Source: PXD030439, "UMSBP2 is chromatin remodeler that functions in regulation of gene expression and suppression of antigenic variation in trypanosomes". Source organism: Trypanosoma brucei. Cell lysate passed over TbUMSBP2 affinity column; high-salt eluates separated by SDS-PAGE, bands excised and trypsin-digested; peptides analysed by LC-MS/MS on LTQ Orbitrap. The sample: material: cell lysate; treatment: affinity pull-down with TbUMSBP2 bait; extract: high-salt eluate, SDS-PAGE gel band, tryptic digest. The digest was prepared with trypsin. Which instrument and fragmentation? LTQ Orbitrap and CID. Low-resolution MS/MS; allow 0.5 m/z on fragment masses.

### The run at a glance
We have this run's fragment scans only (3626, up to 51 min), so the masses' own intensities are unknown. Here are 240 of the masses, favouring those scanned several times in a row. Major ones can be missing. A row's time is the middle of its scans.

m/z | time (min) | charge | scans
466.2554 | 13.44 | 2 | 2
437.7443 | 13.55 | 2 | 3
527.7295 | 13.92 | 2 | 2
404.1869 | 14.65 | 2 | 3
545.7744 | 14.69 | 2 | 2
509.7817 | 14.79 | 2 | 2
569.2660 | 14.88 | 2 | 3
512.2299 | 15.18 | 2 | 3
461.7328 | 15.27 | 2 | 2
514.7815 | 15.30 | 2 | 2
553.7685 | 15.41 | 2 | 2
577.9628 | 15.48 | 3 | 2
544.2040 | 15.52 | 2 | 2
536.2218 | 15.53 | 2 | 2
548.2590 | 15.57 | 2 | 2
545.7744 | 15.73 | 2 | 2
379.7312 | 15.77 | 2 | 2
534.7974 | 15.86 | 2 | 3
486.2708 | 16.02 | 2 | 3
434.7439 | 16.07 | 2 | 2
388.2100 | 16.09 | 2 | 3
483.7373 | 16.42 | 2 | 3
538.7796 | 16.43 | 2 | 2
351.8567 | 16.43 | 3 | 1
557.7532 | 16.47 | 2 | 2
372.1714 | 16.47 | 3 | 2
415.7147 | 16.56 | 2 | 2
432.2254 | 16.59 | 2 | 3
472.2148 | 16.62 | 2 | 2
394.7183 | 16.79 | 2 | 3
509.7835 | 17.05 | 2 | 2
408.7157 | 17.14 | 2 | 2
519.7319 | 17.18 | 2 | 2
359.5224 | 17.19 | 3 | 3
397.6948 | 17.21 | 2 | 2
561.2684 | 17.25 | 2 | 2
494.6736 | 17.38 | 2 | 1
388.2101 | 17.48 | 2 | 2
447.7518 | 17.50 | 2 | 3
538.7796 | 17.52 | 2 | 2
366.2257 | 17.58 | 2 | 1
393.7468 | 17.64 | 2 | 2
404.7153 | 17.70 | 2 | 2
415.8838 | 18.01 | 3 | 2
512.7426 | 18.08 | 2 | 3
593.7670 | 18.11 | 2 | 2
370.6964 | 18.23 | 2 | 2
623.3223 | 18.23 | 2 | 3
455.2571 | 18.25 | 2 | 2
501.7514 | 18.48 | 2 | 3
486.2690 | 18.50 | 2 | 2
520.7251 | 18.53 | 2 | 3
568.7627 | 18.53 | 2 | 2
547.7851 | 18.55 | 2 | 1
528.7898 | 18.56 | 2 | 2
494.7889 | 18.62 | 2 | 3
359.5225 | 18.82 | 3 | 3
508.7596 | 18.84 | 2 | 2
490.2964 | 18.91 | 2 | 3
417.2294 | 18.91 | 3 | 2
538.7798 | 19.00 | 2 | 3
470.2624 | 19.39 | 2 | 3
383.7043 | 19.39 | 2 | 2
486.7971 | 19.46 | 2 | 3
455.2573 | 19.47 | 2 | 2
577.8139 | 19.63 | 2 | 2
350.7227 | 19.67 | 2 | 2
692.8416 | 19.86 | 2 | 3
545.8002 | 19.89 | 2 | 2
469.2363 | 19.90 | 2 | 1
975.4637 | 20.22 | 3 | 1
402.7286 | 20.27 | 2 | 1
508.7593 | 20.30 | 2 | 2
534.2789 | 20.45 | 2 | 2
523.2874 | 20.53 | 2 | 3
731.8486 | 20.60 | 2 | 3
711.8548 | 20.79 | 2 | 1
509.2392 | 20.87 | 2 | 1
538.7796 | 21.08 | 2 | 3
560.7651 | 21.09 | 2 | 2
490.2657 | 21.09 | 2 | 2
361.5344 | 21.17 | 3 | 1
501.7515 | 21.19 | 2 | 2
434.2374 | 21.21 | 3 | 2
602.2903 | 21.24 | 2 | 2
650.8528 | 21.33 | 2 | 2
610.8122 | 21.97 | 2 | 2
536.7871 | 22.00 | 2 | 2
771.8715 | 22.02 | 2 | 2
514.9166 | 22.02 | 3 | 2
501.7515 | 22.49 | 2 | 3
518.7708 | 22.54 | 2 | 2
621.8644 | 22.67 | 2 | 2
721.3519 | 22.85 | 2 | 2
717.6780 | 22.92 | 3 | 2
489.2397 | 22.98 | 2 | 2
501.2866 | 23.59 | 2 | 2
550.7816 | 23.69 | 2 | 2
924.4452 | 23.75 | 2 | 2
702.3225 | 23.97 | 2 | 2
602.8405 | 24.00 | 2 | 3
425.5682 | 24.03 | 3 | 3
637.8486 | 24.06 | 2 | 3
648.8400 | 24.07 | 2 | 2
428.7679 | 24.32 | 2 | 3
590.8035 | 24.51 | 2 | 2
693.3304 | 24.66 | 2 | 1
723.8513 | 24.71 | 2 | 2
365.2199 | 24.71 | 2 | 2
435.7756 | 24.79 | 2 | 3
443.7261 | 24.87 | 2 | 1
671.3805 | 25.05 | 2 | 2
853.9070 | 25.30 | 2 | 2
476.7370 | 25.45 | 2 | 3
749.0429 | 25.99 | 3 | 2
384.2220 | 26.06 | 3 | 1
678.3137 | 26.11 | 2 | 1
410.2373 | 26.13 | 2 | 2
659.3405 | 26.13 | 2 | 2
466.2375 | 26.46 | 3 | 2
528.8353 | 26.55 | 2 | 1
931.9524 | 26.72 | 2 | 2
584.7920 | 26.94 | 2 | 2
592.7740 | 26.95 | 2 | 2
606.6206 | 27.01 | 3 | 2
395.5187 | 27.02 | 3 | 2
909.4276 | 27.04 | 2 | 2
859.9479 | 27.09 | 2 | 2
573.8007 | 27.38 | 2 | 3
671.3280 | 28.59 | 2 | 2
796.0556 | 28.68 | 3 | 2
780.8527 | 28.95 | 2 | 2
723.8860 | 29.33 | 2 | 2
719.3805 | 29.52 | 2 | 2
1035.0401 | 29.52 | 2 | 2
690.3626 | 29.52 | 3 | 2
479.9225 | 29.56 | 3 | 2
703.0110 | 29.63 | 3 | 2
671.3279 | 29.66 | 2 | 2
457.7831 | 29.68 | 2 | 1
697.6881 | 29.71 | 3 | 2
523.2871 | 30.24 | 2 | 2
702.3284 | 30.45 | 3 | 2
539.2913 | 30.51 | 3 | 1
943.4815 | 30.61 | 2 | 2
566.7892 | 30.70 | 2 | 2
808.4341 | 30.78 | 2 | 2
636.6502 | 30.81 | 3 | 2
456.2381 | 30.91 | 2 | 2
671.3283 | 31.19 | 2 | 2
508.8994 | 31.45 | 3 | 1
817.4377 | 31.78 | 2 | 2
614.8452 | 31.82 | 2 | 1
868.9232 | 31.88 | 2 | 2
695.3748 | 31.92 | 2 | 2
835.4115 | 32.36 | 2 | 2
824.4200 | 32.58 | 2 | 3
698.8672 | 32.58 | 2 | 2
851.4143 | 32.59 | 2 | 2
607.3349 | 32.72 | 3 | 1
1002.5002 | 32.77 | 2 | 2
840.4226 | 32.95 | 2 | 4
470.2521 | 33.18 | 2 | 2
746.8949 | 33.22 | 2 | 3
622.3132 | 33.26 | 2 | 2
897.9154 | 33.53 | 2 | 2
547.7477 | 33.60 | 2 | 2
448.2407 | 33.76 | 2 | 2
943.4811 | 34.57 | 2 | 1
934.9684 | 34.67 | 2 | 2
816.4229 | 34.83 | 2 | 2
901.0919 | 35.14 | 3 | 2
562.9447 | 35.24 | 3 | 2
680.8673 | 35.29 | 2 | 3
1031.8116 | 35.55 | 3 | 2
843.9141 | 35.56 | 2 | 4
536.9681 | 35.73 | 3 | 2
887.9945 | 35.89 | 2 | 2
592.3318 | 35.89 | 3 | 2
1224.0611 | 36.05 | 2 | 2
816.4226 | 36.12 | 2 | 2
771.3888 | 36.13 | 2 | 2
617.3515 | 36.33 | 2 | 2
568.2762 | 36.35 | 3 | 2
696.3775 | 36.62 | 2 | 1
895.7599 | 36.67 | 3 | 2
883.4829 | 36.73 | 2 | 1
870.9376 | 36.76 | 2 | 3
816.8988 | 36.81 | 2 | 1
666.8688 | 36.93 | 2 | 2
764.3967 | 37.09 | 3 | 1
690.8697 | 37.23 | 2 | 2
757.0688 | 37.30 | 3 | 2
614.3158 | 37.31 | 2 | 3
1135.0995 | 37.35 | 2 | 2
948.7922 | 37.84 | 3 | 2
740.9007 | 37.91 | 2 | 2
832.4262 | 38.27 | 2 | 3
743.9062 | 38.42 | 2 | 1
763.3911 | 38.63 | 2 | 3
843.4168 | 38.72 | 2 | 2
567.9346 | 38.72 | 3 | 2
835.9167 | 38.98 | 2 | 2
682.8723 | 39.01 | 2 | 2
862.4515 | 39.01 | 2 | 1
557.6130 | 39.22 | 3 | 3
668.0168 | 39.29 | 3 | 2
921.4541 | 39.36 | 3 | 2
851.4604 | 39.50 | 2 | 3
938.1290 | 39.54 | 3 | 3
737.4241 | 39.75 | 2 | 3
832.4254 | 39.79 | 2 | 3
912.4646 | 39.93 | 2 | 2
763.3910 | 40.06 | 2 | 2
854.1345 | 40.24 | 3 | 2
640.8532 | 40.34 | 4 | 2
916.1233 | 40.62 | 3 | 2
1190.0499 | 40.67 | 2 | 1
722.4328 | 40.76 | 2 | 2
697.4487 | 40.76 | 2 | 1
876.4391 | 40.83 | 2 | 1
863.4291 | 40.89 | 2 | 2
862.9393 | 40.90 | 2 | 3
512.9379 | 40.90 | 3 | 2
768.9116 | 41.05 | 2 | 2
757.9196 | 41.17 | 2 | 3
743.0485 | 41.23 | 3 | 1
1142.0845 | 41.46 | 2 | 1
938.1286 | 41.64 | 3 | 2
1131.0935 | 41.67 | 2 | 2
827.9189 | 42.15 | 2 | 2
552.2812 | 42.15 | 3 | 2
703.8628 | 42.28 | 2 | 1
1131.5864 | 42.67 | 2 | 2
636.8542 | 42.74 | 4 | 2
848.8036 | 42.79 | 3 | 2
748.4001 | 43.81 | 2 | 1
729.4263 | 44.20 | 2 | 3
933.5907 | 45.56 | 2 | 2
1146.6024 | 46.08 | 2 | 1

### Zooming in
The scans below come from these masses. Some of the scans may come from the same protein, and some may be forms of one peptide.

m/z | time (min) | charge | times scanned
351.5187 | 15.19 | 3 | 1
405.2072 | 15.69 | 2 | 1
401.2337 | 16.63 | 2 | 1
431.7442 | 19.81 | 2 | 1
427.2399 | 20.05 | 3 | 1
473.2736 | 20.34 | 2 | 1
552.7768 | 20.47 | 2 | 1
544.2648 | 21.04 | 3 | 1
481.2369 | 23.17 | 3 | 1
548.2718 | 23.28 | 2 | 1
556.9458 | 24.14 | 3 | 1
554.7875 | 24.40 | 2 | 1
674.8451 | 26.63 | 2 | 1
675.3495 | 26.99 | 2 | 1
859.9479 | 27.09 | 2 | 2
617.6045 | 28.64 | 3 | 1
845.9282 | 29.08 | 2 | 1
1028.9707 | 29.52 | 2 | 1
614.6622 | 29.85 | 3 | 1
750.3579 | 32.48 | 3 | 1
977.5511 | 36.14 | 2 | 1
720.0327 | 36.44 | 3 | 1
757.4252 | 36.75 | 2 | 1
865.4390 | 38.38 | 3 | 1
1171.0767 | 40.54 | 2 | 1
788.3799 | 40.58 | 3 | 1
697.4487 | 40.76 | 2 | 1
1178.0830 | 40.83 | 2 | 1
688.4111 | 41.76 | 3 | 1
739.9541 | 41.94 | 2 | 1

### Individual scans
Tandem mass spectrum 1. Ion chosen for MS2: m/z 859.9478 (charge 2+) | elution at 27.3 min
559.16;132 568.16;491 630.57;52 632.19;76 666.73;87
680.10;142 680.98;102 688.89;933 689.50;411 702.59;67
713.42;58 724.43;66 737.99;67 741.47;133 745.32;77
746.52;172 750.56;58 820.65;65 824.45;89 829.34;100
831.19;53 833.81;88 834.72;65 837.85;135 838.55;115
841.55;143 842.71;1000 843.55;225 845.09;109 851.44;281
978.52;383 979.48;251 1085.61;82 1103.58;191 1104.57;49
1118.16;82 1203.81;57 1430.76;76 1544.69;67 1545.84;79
Top hit: NLDIERPTYTNLNR
Chance of being right: 90%
Peak labels: 978.52 is y8, 568.16 is y9^2 +R, 688.89 is y11^2 +IE, 746.52 is y12^2 +D, 741.47 is b6, 838.55 is b7 +P, 1203.81 is b10 +TYT, 1430.76 is b12 +NL, 1544.69 is b13 +N, 680.10 is y11-18^2, 724.43 is b6-17, 820.65 is b7-18, 1085.61 is b9-17, 713.42 is a6, 979.48 is y8+i, 1545.84 is b13+i

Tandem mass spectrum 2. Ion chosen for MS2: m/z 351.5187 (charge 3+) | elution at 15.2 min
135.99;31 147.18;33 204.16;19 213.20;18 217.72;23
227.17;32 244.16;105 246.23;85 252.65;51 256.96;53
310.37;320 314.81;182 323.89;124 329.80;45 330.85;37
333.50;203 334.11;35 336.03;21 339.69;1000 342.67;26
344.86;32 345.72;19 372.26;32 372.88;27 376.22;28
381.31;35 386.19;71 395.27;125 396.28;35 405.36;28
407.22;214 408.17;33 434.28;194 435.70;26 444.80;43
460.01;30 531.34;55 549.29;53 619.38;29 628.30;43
Top hit: SRYPDSTVK
Chance of being right: 99%
Peak labels: 147.18 is y1 +K, 246.23 is y2 +V, 434.28 is y4 +ST, 217.72 is y4^2, 549.29 is y5 +D, 323.89 is y6^2 +P, 405.36 is y7^2 +Y, 244.16 is b2 +SR, 407.22 is b3 +Y, 252.65 is b4^2 +P, 619.38 is b5 +D, 310.37 is b5^2, 628.30 is y6-18, 314.81 is y6-18^2, 227.17 is b2-17, 395.27 is b7-18^2, 135.99 is Imm-Y, 408.17 is b3+i

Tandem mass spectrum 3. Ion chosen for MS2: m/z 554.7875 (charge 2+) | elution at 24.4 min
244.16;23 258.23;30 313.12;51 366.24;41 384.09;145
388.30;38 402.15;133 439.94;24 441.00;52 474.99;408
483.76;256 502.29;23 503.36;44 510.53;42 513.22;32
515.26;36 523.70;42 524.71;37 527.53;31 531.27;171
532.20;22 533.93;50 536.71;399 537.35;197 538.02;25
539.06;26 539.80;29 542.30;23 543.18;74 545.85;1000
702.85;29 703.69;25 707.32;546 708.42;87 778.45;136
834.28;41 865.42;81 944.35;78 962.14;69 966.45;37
Top hit: AATSAFGDLQK
Chance of being right: 99%
Peak labels: 388.30 is y3 +LQK, 503.36 is y4 +D, 707.32 is y6 +FG, 778.45 is y7 +A, 865.42 is y8 +S, 966.45 is y9 +T, 483.76 is y9^2, 244.16 is b3 +AAT, 402.15 is b5 +SA, 834.28 is b9, 258.23 is y2-17, 542.30 is y5-18, 543.18 is y5-17, 474.99 is y9-18^2, 313.12 is b4-18, 384.09 is b5-18, 531.27 is b6-18, 944.35 is b10-18, 545.85 is p-18^2, 532.20 is b6-18+i, 708.42 is y6+i

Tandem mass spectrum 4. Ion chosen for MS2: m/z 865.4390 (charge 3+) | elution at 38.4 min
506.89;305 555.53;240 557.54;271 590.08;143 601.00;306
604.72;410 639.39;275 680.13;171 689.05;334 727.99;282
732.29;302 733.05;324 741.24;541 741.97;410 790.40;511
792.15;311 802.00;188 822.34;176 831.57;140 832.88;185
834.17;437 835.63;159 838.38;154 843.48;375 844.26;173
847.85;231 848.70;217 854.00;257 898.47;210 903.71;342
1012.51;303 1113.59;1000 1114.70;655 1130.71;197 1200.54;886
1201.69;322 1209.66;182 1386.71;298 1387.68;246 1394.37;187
Top hit: PRDEPSSENPVSVSPLLC[Carbamidomethyl]ELAAAR
Chance of being right: 90%
Peak labels: 790.40 is y7, 1113.59 is y10 +PLL, 557.54 is y10^2, 1200.54 is y11 +S, 601.00 is y11^2, 1386.71 is y13 +SV, 792.15 is y15^2 +PV, 898.47 is b8, 1012.51 is b9 +N, 506.89 is b9^2, 555.53 is b10^2 +P, 604.72 is b11^2 +V, 741.24 is b14^2 +SVS, 639.39 is b12-18^2, 689.05 is b13-18^2, 1130.71 is b21-18^2, 1114.70 is y10+i, 1201.69 is y11+i, 1387.68 is y13+i

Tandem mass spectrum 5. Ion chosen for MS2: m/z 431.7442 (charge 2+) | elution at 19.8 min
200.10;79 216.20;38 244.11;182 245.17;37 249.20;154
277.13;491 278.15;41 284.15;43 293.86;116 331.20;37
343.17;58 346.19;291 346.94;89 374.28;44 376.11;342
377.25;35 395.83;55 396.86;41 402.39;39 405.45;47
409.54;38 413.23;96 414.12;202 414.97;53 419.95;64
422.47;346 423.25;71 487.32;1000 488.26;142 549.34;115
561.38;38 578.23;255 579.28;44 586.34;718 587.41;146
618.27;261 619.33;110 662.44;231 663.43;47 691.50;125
Top hit: IYVPQSR
Chance of being right: 65%
Peak labels: 487.32 is y4, 586.34 is y5 +V, 293.86 is y5^2, 277.13 is b2 +IY, 376.11 is b3 +V, 249.20 is a2, 244.11 is y2-18 or y4^2, 422.47 is p-18^2, 377.25 is b3+i, 488.26 is y4+i, 587.41 is y5+i

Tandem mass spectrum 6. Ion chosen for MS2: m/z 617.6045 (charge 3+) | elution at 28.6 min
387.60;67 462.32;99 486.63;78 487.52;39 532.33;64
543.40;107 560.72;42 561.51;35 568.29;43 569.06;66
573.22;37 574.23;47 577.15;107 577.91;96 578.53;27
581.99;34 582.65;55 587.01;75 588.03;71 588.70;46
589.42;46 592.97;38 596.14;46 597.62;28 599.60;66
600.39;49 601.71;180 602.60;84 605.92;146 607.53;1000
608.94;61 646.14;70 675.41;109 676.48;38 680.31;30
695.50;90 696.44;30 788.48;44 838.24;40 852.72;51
Top hit: unknown

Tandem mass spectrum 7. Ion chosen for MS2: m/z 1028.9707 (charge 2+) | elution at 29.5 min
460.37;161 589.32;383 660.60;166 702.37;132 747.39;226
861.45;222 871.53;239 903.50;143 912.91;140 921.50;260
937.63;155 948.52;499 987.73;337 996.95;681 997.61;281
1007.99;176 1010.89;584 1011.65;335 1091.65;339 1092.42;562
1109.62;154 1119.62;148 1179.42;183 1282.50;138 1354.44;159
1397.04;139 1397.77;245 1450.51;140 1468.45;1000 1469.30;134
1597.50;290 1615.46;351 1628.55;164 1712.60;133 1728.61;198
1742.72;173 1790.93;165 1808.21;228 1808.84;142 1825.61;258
Top hit: SQLLFNM[Oxidation]DGSSNSAEDIGR
Chance of being right: 99%
Peak labels: 460.37 is y4, 747.39 is y7 +SAE, 861.45 is y8 +N, 948.52 is y9 +S, 1092.42 is y11 +GS, 1354.44 is y13 +M[Oxidation]D, 1468.45 is y14 +N, 1615.46 is y15 +F, 1728.61 is y16 +L, 921.50 is y17^2 +L, 1109.62 is b10, 1397.77 is b13 +SNS, 1597.50 is b15 +AE, 1712.60 is b16 +D, 1825.61 is b17 +I, 1179.42 is b11-17, 1808.84 is b17-17, 1282.50 is a12, 589.32 is y5 or b5, 1450.51 is b14-18 or y14-18, 1469.30 is y14+i

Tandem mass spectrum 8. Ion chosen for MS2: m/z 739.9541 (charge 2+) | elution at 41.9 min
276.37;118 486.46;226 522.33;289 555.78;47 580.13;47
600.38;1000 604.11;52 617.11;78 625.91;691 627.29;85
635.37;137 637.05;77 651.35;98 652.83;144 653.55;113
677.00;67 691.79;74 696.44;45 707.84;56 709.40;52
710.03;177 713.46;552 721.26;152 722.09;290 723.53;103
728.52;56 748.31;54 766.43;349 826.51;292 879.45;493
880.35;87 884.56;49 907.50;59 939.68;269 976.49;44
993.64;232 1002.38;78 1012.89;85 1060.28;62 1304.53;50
Top hit: DIPTLLIINPITR
Chance of being right: 99%
Peak labels: 276.37 is y2 +TR, 486.46 is y4 +PI, 600.38 is y5 +N, 713.46 is y6 +I, 826.51 is y7 +I, 939.68 is y8 +L, 625.91 is y11^2 +PTL, 653.55 is b6, 766.43 is b7 +I, 879.45 is b8 +I, 993.64 is b9 +N, 696.44 is y6-17, 617.11 is y11-18^2, 522.33 is b5-18, 635.37 is b6-18, 748.31 is b7-18, 976.49 is b9-17, 880.35 is b8+i

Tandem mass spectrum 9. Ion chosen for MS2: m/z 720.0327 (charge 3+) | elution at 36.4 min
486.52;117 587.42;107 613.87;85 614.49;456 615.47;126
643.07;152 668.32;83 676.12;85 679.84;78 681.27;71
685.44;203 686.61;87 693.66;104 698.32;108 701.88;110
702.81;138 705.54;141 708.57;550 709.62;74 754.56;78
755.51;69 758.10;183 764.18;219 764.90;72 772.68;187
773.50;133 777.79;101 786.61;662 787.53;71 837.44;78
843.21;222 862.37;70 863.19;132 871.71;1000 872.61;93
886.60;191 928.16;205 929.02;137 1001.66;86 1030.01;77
Top hit: unassigned

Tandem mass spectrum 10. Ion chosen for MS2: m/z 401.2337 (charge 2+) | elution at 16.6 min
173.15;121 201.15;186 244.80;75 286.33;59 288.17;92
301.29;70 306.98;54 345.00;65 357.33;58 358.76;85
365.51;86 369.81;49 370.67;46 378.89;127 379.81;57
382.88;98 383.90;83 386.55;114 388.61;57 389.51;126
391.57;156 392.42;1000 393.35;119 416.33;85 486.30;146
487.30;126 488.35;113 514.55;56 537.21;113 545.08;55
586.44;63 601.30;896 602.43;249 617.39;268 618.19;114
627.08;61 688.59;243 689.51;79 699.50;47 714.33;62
Top hit: LSNAQLR
Chance of being right: 90%
Peak labels: 288.17 is y2 +LR, 416.33 is y3 +Q, 601.30 is y5 +NA, 301.29 is y5^2, 688.59 is y6 +S, 345.00 is y6^2, 201.15 is b2 +LS, 173.15 is a2, 392.42 is p-18^2, 602.43 is y5+i, 689.51 is y6+i

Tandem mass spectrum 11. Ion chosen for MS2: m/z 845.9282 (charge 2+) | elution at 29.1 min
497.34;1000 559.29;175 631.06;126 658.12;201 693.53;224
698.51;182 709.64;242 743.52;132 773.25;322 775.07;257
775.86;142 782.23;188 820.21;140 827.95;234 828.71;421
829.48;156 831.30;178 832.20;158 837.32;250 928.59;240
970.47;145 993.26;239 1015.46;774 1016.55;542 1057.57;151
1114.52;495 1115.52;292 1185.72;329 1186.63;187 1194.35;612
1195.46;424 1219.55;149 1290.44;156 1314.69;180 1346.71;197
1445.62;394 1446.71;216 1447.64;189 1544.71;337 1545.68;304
Top hit: no reliable match

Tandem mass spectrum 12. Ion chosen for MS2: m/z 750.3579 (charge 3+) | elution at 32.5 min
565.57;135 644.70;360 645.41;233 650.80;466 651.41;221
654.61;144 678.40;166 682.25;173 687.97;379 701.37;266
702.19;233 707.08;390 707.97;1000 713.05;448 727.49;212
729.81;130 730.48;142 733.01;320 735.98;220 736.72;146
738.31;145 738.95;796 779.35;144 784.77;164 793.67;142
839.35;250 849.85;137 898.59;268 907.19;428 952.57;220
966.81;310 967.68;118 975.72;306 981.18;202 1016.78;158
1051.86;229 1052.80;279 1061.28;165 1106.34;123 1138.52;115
Top hit: unidentified

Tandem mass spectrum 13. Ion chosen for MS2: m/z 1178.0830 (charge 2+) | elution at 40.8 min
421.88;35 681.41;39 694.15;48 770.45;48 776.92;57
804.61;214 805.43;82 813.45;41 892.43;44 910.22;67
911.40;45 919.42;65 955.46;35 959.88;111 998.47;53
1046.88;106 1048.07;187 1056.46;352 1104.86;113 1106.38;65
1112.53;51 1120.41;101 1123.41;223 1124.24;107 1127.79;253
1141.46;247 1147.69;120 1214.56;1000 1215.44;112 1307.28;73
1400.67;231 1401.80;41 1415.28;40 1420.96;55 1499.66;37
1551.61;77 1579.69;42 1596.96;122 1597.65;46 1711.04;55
Top hit: DEPSSENPVSVSPLLC[Propionamide]ELAAAR
Chance of being right: 35%
Peak labels: 804.61 is y7, 1127.79 is y10 +PLL, 1214.56 is y11 +S, 1400.67 is y13 +SV, 1499.66 is y14 +V, 1596.96 is y15 +P, 1711.04 is y16 +N, 1056.46 is y20^2, 1120.41 is y21^2 +E, 955.46 is b9, 1141.46 is b11 +SV, 1551.61 is b15, 1123.41 is b11-18, 805.43 is y7+i, 1124.24 is b11-18+i, 1215.44 is y11+i, 1401.80 is y13+i

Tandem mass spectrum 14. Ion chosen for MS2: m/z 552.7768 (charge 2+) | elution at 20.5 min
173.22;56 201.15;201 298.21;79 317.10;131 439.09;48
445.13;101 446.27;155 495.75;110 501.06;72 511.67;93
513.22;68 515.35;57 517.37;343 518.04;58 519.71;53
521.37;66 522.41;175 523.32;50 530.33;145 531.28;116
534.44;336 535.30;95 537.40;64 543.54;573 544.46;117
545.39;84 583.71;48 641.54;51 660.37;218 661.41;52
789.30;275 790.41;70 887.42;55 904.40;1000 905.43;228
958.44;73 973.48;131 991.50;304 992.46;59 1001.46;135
Top hit: LSDEDVEVAK
Chance of being right: 99%
Peak labels: 317.10 is y3 +VAK, 446.27 is y4 +E, 660.37 is y6 +DV, 789.30 is y7 +E, 904.40 is y8 +D, 991.50 is y9 +S, 201.15 is b2 +LS, 445.13 is b4 +DE, 958.44 is b9, 973.48 is y9-18, 298.21 is b3-18, 173.22 is a2, 543.54 is p-18^2, 661.41 is y6+i, 790.41 is y7+i, 905.43 is y8+i, 992.46 is y9+i

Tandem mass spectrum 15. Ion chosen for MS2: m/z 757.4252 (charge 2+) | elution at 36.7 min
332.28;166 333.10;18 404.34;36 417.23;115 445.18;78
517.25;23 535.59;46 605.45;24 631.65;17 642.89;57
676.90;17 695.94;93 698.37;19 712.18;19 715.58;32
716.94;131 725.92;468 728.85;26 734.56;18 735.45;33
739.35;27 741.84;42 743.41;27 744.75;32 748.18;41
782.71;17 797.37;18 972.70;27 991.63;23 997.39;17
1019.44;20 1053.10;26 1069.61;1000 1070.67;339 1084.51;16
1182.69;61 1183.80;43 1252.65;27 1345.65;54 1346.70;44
Top hit: PAYIPNDLLIAASR
Chance of being right: 99%
Peak labels: 404.34 is y4, 517.25 is y5 +I, 972.70 is y9, 1069.61 is y10 +P, 535.59 is y10^2, 1182.69 is y11 +I, 1345.65 is y12 +Y, 332.28 is b3 +PAY, 445.18 is b4 +I, 1252.65 is b12, 417.23 is a4, 1070.67 is y10+i, 1183.80 is y11+i, 1346.70 is y12+i

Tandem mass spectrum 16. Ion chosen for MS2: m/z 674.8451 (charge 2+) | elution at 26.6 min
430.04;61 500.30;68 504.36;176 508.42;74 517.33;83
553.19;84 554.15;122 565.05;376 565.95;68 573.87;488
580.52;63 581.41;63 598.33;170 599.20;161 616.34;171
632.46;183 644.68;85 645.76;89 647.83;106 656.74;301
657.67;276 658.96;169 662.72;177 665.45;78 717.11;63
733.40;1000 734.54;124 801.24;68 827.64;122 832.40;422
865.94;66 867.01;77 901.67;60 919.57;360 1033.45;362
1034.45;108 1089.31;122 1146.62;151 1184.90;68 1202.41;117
Top hit: AMLNSVTQEDLK
Chance of being right: 99%
Peak labels: 504.36 is y4, 632.46 is y5 +Q, 733.40 is y6 +T, 832.40 is y7 +V, 919.57 is y8 +S, 1033.45 is y9 +N, 1146.62 is y10 +L, 573.87 is y10^2, 430.04 is b4, 517.33 is b5 +S, 616.34 is b6 +V, 1089.31 is b10, 1202.41 is b11 +L, 901.67 is y8-18, 508.42 is y9-18^2, 565.05 is y10-18^2, 500.30 is b5-17, 598.33 is b6-18, 734.54 is y6+i, 1034.45 is y9+i

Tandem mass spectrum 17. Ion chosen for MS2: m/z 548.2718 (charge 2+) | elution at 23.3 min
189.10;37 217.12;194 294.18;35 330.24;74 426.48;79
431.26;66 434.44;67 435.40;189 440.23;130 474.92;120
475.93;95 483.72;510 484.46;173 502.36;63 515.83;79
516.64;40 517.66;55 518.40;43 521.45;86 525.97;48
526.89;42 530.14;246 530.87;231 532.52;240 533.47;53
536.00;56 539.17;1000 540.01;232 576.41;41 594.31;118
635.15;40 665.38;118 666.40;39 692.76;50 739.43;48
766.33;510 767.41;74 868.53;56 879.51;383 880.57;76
Top hit: SEITADNAFK
Chance of being right: 99%
Peak labels: 294.18 is y2 +FK, 594.31 is y5 +DNA, 665.38 is y6 +A, 766.33 is y7 +T, 879.51 is y8 +I, 440.23 is y8^2, 217.12 is b2 +SE, 330.24 is b3 +I, 431.26 is b4 +T, 502.36 is b5 +A, 576.41 is y5-18, 189.10 is a2, 539.17 is p-18^2, 666.40 is y6+i, 767.41 is y7+i, 880.57 is y8+i

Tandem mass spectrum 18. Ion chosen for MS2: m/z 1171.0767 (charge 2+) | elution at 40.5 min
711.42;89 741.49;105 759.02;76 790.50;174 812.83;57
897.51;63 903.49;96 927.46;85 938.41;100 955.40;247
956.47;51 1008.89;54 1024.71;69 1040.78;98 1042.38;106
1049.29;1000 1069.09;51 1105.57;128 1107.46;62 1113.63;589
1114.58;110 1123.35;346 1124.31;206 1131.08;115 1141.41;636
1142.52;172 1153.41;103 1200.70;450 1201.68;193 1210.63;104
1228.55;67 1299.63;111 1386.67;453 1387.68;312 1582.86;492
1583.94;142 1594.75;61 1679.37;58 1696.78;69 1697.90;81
Relative to scan 4, this peptide measures about 253.16 Da lighter. The peaks in common include scan 4's y7, y10, y11 and y13.
Top hit: DEPSSENPVSVSPLLC[Carbamidomethyl]ELAAAR
Chance of being right: 90%
Peak labels: 790.50 is y7, 903.49 is y8 +L, 1113.63 is y10 +PL, 1200.70 is y11 +S, 1299.63 is y12 +V, 1386.67 is y13 +S, 1582.86 is y15 +PV, 1696.78 is y16 +N, 1049.29 is y20^2, 955.40 is b9, 1042.38 is b10 +S, 1141.41 is b11 +V, 1228.55 is b12 +S, 938.41 is b9-17, 1123.35 is b11-18, 1210.63 is b12-18, 927.46 is a9, 956.47 is b9+i, 1114.58 is y10+i, 1124.31 is b11-18+i, 1142.52 is b11+i, 1201.68 is y11+i, 1387.68 is y13+i, 1583.94 is y15+i, 1697.90 is y16+i

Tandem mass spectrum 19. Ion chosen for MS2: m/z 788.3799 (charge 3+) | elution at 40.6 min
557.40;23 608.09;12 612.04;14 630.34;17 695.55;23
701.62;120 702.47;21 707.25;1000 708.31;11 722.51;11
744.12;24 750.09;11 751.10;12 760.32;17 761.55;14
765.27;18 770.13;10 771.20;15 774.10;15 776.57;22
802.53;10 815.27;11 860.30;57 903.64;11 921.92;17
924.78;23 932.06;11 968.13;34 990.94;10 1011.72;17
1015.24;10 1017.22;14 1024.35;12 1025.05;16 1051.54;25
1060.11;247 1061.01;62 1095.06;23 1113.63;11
Top hit: DEPSSENPVSVSPLLC[Carbamidomethyl]ELAAAR and a sodium ion in place of a proton (+21.982 Da), position not fixed by the fragments
Chance of being right: 40%
Peak labels: 557.40 is y10^2, 924.78 is y17^2, 968.13 is y18^2 +S, 1060.11 is y20^2 +PS, 1095.06 is b21^2, 860.30 is b8-18

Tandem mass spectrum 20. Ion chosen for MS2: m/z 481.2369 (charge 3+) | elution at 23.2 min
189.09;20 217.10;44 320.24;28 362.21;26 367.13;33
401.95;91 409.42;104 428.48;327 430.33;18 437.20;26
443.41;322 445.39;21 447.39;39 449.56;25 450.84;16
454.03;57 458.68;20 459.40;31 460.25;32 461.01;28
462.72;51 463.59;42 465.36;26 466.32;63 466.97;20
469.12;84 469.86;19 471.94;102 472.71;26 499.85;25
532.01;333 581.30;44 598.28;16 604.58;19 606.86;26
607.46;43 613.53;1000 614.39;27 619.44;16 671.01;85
Top hit: TDYIM[Oxidation]YNPRPR
Chance of being right: 99%
Peak labels: 428.48 is y3 +RPR, 320.24 is y5^2 +NP, 401.95 is y6^2 +Y, 532.01 is y8^2 +IM[Oxidation], 613.53 is y9^2 +Y, 409.42 is y9^3, 671.01 is y10^2 +D, 217.10 is b2 +TD, 362.21 is b3-18, 189.09 is a2

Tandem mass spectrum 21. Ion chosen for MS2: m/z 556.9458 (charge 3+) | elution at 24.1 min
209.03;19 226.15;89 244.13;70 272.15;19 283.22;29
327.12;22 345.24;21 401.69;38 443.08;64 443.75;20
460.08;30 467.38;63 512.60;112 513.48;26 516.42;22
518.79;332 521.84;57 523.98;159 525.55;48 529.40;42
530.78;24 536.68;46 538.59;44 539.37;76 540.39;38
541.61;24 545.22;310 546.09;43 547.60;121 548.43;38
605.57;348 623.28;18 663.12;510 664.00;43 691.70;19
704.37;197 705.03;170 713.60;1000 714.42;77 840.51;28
Top hit: DKTDYIMYNPRPR
Chance of being right: 99%
Peak labels: 272.15 is y2 +PR, 401.69 is y6^2, 467.38 is y7^2 +M, 523.98 is y8^2 +I, 605.57 is y9^2 +Y, 663.12 is y10^2 +D, 713.60 is y11^2 +T, 518.79 is y12^3 +K, 244.13 is b2 +DK, 345.24 is b3 +T, 460.08 is b4 +D, 623.28 is b5 +Y, 704.37 is y11-18^2, 512.60 is y12-18^3, 226.15 is b2-18, 327.12 is b3-18, 443.08 is b4-17

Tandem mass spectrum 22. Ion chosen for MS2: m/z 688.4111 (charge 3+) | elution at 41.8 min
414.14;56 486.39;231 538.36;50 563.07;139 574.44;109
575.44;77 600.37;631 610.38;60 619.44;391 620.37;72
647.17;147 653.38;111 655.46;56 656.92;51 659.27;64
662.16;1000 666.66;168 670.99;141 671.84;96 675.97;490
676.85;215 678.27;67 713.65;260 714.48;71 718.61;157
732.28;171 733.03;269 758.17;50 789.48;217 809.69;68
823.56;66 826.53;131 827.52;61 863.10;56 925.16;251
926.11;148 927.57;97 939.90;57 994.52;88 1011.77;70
Relative to scan 8, this peptide measures about 584.32 Da heavier. The peaks in common include scan 8's y4, y5, y6 and y7.
Top hit: LDVEKDIPTLLIINPITR
Chance of being right: 90%
Peak labels: 486.39 is y4, 600.37 is y5 +N, 713.65 is y6 +I, 826.53 is y7 +I, 1011.77 is b9, 563.07 is b10^2 +L, 619.44 is b11^2 +L, 675.97 is b12^2 +I, 789.48 is b14^2 +IN, 610.38 is b11-18^2, 714.48 is y6+i, 827.52 is y7+i

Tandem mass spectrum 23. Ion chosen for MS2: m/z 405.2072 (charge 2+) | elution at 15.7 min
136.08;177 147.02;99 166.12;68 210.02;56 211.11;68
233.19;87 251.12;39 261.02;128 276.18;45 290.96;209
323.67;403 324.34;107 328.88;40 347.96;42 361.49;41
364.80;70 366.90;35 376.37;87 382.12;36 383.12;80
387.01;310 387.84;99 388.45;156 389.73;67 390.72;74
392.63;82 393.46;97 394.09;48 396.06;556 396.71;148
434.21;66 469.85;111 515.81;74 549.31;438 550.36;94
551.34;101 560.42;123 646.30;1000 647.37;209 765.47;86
Compared with scan 2, the neutral mass is about 243.13 Da lighter. Recurring here: that scan's y1, y4, y5 and y6^2. Moved by the same mass: that scan's b5 to 376.37 (b3 here).
Top hit: YPDSTVK
Chance of being right: 90%
Peak labels: 147.02 is y1 +K, 434.21 is y4 +STV, 549.31 is y5 +D, 646.30 is y6 +P, 323.67 is y6^2, 261.02 is b2 +YP, 376.37 is b3 +D, 233.19 is a2, 347.96 is a3, 396.06 is p-18^2, 550.36 is y5+i, 647.37 is y6+i

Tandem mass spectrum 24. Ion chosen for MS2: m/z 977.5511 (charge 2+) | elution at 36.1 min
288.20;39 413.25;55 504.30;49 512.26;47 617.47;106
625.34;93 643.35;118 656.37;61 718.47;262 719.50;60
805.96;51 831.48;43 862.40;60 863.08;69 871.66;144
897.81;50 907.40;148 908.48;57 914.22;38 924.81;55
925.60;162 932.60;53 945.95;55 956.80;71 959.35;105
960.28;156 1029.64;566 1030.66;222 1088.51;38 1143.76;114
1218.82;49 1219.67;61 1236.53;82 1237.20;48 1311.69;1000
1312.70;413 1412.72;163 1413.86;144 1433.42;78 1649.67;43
Top hit: LVISETPANPTLTLTDIR
Chance of being right: 99%
Peak labels: 288.20 is y2 +IR, 504.30 is y4 +TD, 617.47 is y5 +L, 718.47 is y6 +T, 831.48 is y7 +L, 932.60 is y8 +T, 1029.64 is y9 +P, 1143.76 is y10 +N, 1311.69 is y12 +PA, 656.37 is y12^2, 1412.72 is y13 +T, 871.66 is y16^2 +ISE, 413.25 is b4, 643.35 is b6 +ET, 925.60 is b9 +PAN, 1236.53 is b12 +PTL, 805.96 is y15-18^2, 625.34 is b6-18, 907.40 is b9-18, 1218.82 is b12-18, 1219.67 is b12-17, 719.50 is y6+i, 1030.66 is y9+i, 1312.70 is y12+i, 1413.86 is y13+i

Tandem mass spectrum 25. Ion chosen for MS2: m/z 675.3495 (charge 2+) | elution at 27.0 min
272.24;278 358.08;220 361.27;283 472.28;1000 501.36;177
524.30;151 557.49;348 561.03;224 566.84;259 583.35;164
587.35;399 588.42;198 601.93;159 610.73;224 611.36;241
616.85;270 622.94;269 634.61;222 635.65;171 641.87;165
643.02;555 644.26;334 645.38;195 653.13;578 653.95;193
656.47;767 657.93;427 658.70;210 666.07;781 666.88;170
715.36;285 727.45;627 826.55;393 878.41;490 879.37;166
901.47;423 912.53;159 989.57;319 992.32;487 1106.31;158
Top hit: C[Carbamidomethyl]SLYVAGAGINPK
Chance of being right: 99%
Peak labels: 358.08 is y3 +NPK, 656.47 is y7, 727.45 is y8 +A, 826.55 is y9 +V, 989.57 is y10 +Y, 361.27 is b3 +C[Carbamidomethyl]SL, 524.30 is b4 +Y, 992.32 is b10, 666.07 is p-18^2

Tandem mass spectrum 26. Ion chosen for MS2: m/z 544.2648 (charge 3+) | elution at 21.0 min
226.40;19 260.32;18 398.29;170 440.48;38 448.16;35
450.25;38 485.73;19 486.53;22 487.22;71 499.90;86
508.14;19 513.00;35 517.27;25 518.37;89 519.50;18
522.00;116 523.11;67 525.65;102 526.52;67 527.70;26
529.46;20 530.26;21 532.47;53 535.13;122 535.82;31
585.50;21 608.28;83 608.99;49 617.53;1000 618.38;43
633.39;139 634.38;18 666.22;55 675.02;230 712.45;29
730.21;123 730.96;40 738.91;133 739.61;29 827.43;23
Top hit: GPQDPKEM[Oxidation]VDTLER
Chance of being right: 99%
Peak labels: 518.37 is y4, 633.39 is y5 +D, 440.48 is y7^2 +M[Oxidation]V, 617.53 is y10^2 +PKE, 675.02 is y11^2 +D, 738.91 is y12^2 +Q, 525.65 is y13^3 +P, 398.29 is b4, 499.90 is b9^2, 730.21 is y12-18^2 or y12-17^2, 519.50 is y4+i, 634.38 is y5+i

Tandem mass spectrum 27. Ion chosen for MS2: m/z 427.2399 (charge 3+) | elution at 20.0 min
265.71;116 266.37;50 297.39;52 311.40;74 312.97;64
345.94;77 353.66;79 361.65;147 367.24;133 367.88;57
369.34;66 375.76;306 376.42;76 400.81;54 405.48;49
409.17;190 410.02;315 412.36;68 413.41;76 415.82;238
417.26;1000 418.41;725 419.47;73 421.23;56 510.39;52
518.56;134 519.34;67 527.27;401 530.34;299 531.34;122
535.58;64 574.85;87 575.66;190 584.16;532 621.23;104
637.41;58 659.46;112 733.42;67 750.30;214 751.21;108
Top hit: ILHEQELAQAK
Chance of being right: 99%
Peak labels: 417.26 is y4, 530.34 is y5 +L, 265.71 is y5^2, 659.46 is y6 +E, 527.27 is y9^2 +HEQ, 584.16 is y10^2 +L, 621.23 is b5, 311.40 is b5^2, 750.30 is b6 +E, 375.76 is b6^2, 574.85 is y10-18^2, 531.34 is y5+i, 751.21 is b6+i

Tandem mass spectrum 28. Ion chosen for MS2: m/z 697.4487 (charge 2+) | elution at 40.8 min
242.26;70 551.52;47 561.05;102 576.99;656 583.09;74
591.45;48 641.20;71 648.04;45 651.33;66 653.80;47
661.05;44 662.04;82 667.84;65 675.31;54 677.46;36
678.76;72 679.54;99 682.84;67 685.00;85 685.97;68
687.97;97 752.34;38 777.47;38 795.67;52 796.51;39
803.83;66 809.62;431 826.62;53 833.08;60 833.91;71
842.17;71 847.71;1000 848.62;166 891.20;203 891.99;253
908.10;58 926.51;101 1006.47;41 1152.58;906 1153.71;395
Top hit: LKPEMPVLLLLK
Chance of being right: 45%
Peak labels: 795.67 is y7, 926.51 is y8 +M, 1152.58 is y10 +PE, 576.99 is y10^2, 1153.71 is y10+i

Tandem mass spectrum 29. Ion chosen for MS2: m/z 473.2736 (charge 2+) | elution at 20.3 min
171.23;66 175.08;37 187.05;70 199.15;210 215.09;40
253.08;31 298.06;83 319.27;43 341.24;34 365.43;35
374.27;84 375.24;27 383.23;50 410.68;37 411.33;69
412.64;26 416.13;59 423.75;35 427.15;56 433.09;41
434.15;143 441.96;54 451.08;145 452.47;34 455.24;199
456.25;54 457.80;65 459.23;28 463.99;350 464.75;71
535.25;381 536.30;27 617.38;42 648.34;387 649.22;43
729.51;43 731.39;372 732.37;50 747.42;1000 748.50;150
Top hit: VVVITDGSR
Chance of being right: 99%
Peak labels: 175.08 is y1 +R, 319.27 is y3 +GS, 434.15 is y4 +D, 535.25 is y5 +T, 648.34 is y6 +I, 747.42 is y7 +V, 374.27 is y7^2, 423.75 is y8^2 +V, 199.15 is b2 +VV, 298.06 is b3 +V, 411.33 is b4 +I, 416.13 is y4-18, 171.23 is a2, 463.99 is p-18^2, 536.30 is y5+i, 649.22 is y6+i, 748.50 is y7+i

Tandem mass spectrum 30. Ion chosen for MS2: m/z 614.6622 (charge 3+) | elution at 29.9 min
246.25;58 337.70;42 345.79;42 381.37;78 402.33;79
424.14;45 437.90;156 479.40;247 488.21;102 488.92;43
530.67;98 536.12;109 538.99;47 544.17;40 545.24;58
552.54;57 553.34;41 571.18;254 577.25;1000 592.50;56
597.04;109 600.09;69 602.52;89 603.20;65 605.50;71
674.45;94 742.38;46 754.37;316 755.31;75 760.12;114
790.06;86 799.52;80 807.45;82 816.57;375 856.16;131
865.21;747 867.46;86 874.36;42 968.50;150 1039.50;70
Top hit: IPINVHEATIESYEVK
Chance of being right: 99%
Peak labels: 246.25 is y2 +VK, 754.37 is y6, 867.46 is y7 +I, 968.50 is y8 +T, 1039.50 is y9 +A, 760.12 is y13^2, 816.57 is y14^2 +I, 865.21 is y15^2 +P, 577.25 is y15^3, 674.45 is b6, 337.70 is b6^2, 402.33 is b7^2 +E, 874.36 is b8 +A, 437.90 is b8^2, 488.21 is b9^2 +T, 807.45 is y14-18^2, 856.16 is y15-18^2, 479.40 is b9-18^2, 790.06 is b14-18^2, 536.12 is b10-18^2 or b10-17^2, 755.31 is y6+i

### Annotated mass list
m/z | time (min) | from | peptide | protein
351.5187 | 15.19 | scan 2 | SRYPDSTVK | pfk
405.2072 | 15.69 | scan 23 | YPDSTVK | pfk
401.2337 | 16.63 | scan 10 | LSNAQLR | Tb05.28F8.230
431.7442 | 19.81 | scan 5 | IYVPQSR (uncertain) | Multifunctional fusion protein (Q38BS5), if the peptide is right
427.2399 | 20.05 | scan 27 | ILHEQELAQAK | Tb05.28F8.230
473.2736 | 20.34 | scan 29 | VVVITDGSR | Malic enzyme (Q385M4)
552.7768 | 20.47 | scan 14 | LSDEDVEVAK | Tb05.28F8.230
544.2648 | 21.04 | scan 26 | GPQDPKEM[Oxidation]VDTLER | pfk
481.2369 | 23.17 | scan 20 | TDYIM[Oxidation]YNPRPR | pfk
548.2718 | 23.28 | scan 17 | SEITADNAFK | Malic enzyme (Q385M4)
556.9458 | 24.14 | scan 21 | DKTDYIMYNPRPR | pfk
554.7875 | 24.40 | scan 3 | AATSAFGDLQK | Tb05.28F8.230
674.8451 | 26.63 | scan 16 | AMLNSVTQEDLK | pfk
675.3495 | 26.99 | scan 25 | C[Carbamidomethyl]SLYVAGAGINPK | Malic enzyme (Q385M4)
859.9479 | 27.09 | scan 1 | NLDIERPTYTNLNR | Tubulin alpha chain (Q4GYY5)
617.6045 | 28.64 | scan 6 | unknown | -
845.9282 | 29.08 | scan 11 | unknown | -
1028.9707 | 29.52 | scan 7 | SQLLFNM[Oxidation]DGSSNSAEDIGR | Tb05.28F8.230
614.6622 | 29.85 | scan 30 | IPINVHEATIESYEVK | Tb03.5L5.500
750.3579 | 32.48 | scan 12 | unknown | -
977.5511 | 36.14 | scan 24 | LVISETPANPTLTLTDIR | plant cystathionine gamma-synthase (Q38DH3)
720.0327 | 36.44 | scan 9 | unknown | -
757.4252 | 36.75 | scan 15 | PAYIPNDLLIAASR | Malic enzyme (Q385M4)
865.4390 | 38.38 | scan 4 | PRDEPSSENPVSVSPLLC[Carbamidomethyl]ELAAAR | pfk
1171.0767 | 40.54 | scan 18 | DEPSSENPVSVSPLLC[Carbamidomethyl]ELAAAR | pfk
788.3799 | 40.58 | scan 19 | DEPSSENPVSVSPLLC[Carbamidomethyl]ELAAAR plus a sodium ion in place of a proton (+21.982 Da), site not determined (only a guess) | pfk, if the peptide is right
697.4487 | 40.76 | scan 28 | LKPEMPVLLLLK (only a guess) | Tb03.5L5.500, if the peptide is right
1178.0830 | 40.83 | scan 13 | DEPSSENPVSVSPLLC[Propionamide]ELAAAR (only a guess) | pfk, if the peptide is right
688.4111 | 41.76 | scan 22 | LDVEKDIPTLLIINPITR | Tb03.5L5.500
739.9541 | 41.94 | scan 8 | DIPTLLIINPITR | Tb03.5L5.500

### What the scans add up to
- Scans 2, 4, 16, 18, 20, 21, 23 and 26: 8 peptides of ATP-dependent 6-phosphofructokinase (pfk, O15648). These scans cover residues 19-30, 54-88, 174-187 and 366-374 of its 487 residues. Scans 13 and 19 may belong here too.
- Scans 3, 7, 10, 14 and 27: 5 peptides of Mitochondrial processing peptidase, beta subunit, putative (Tb05.28F8.230, Q57W51). These scans cover residues 143-152, 200-206, 234-244, 391-401 and 406-424 of its 489 residues.
- Scans 8, 22 and 30: 3 peptides of UBX domain-containing protein (Tb03.5L5.500, Q580U3). These scans cover residues 182-199 and 205-220 of its 394 residues. Scan 28 may belong here too.
- Scans 15, 17, 25 and 29: 4 peptides of Malic enzyme (Tb11.02.3120, Q385M4). These scans cover residues 145-153, 172-184, 418-427 and 474-487 of its 564 residues.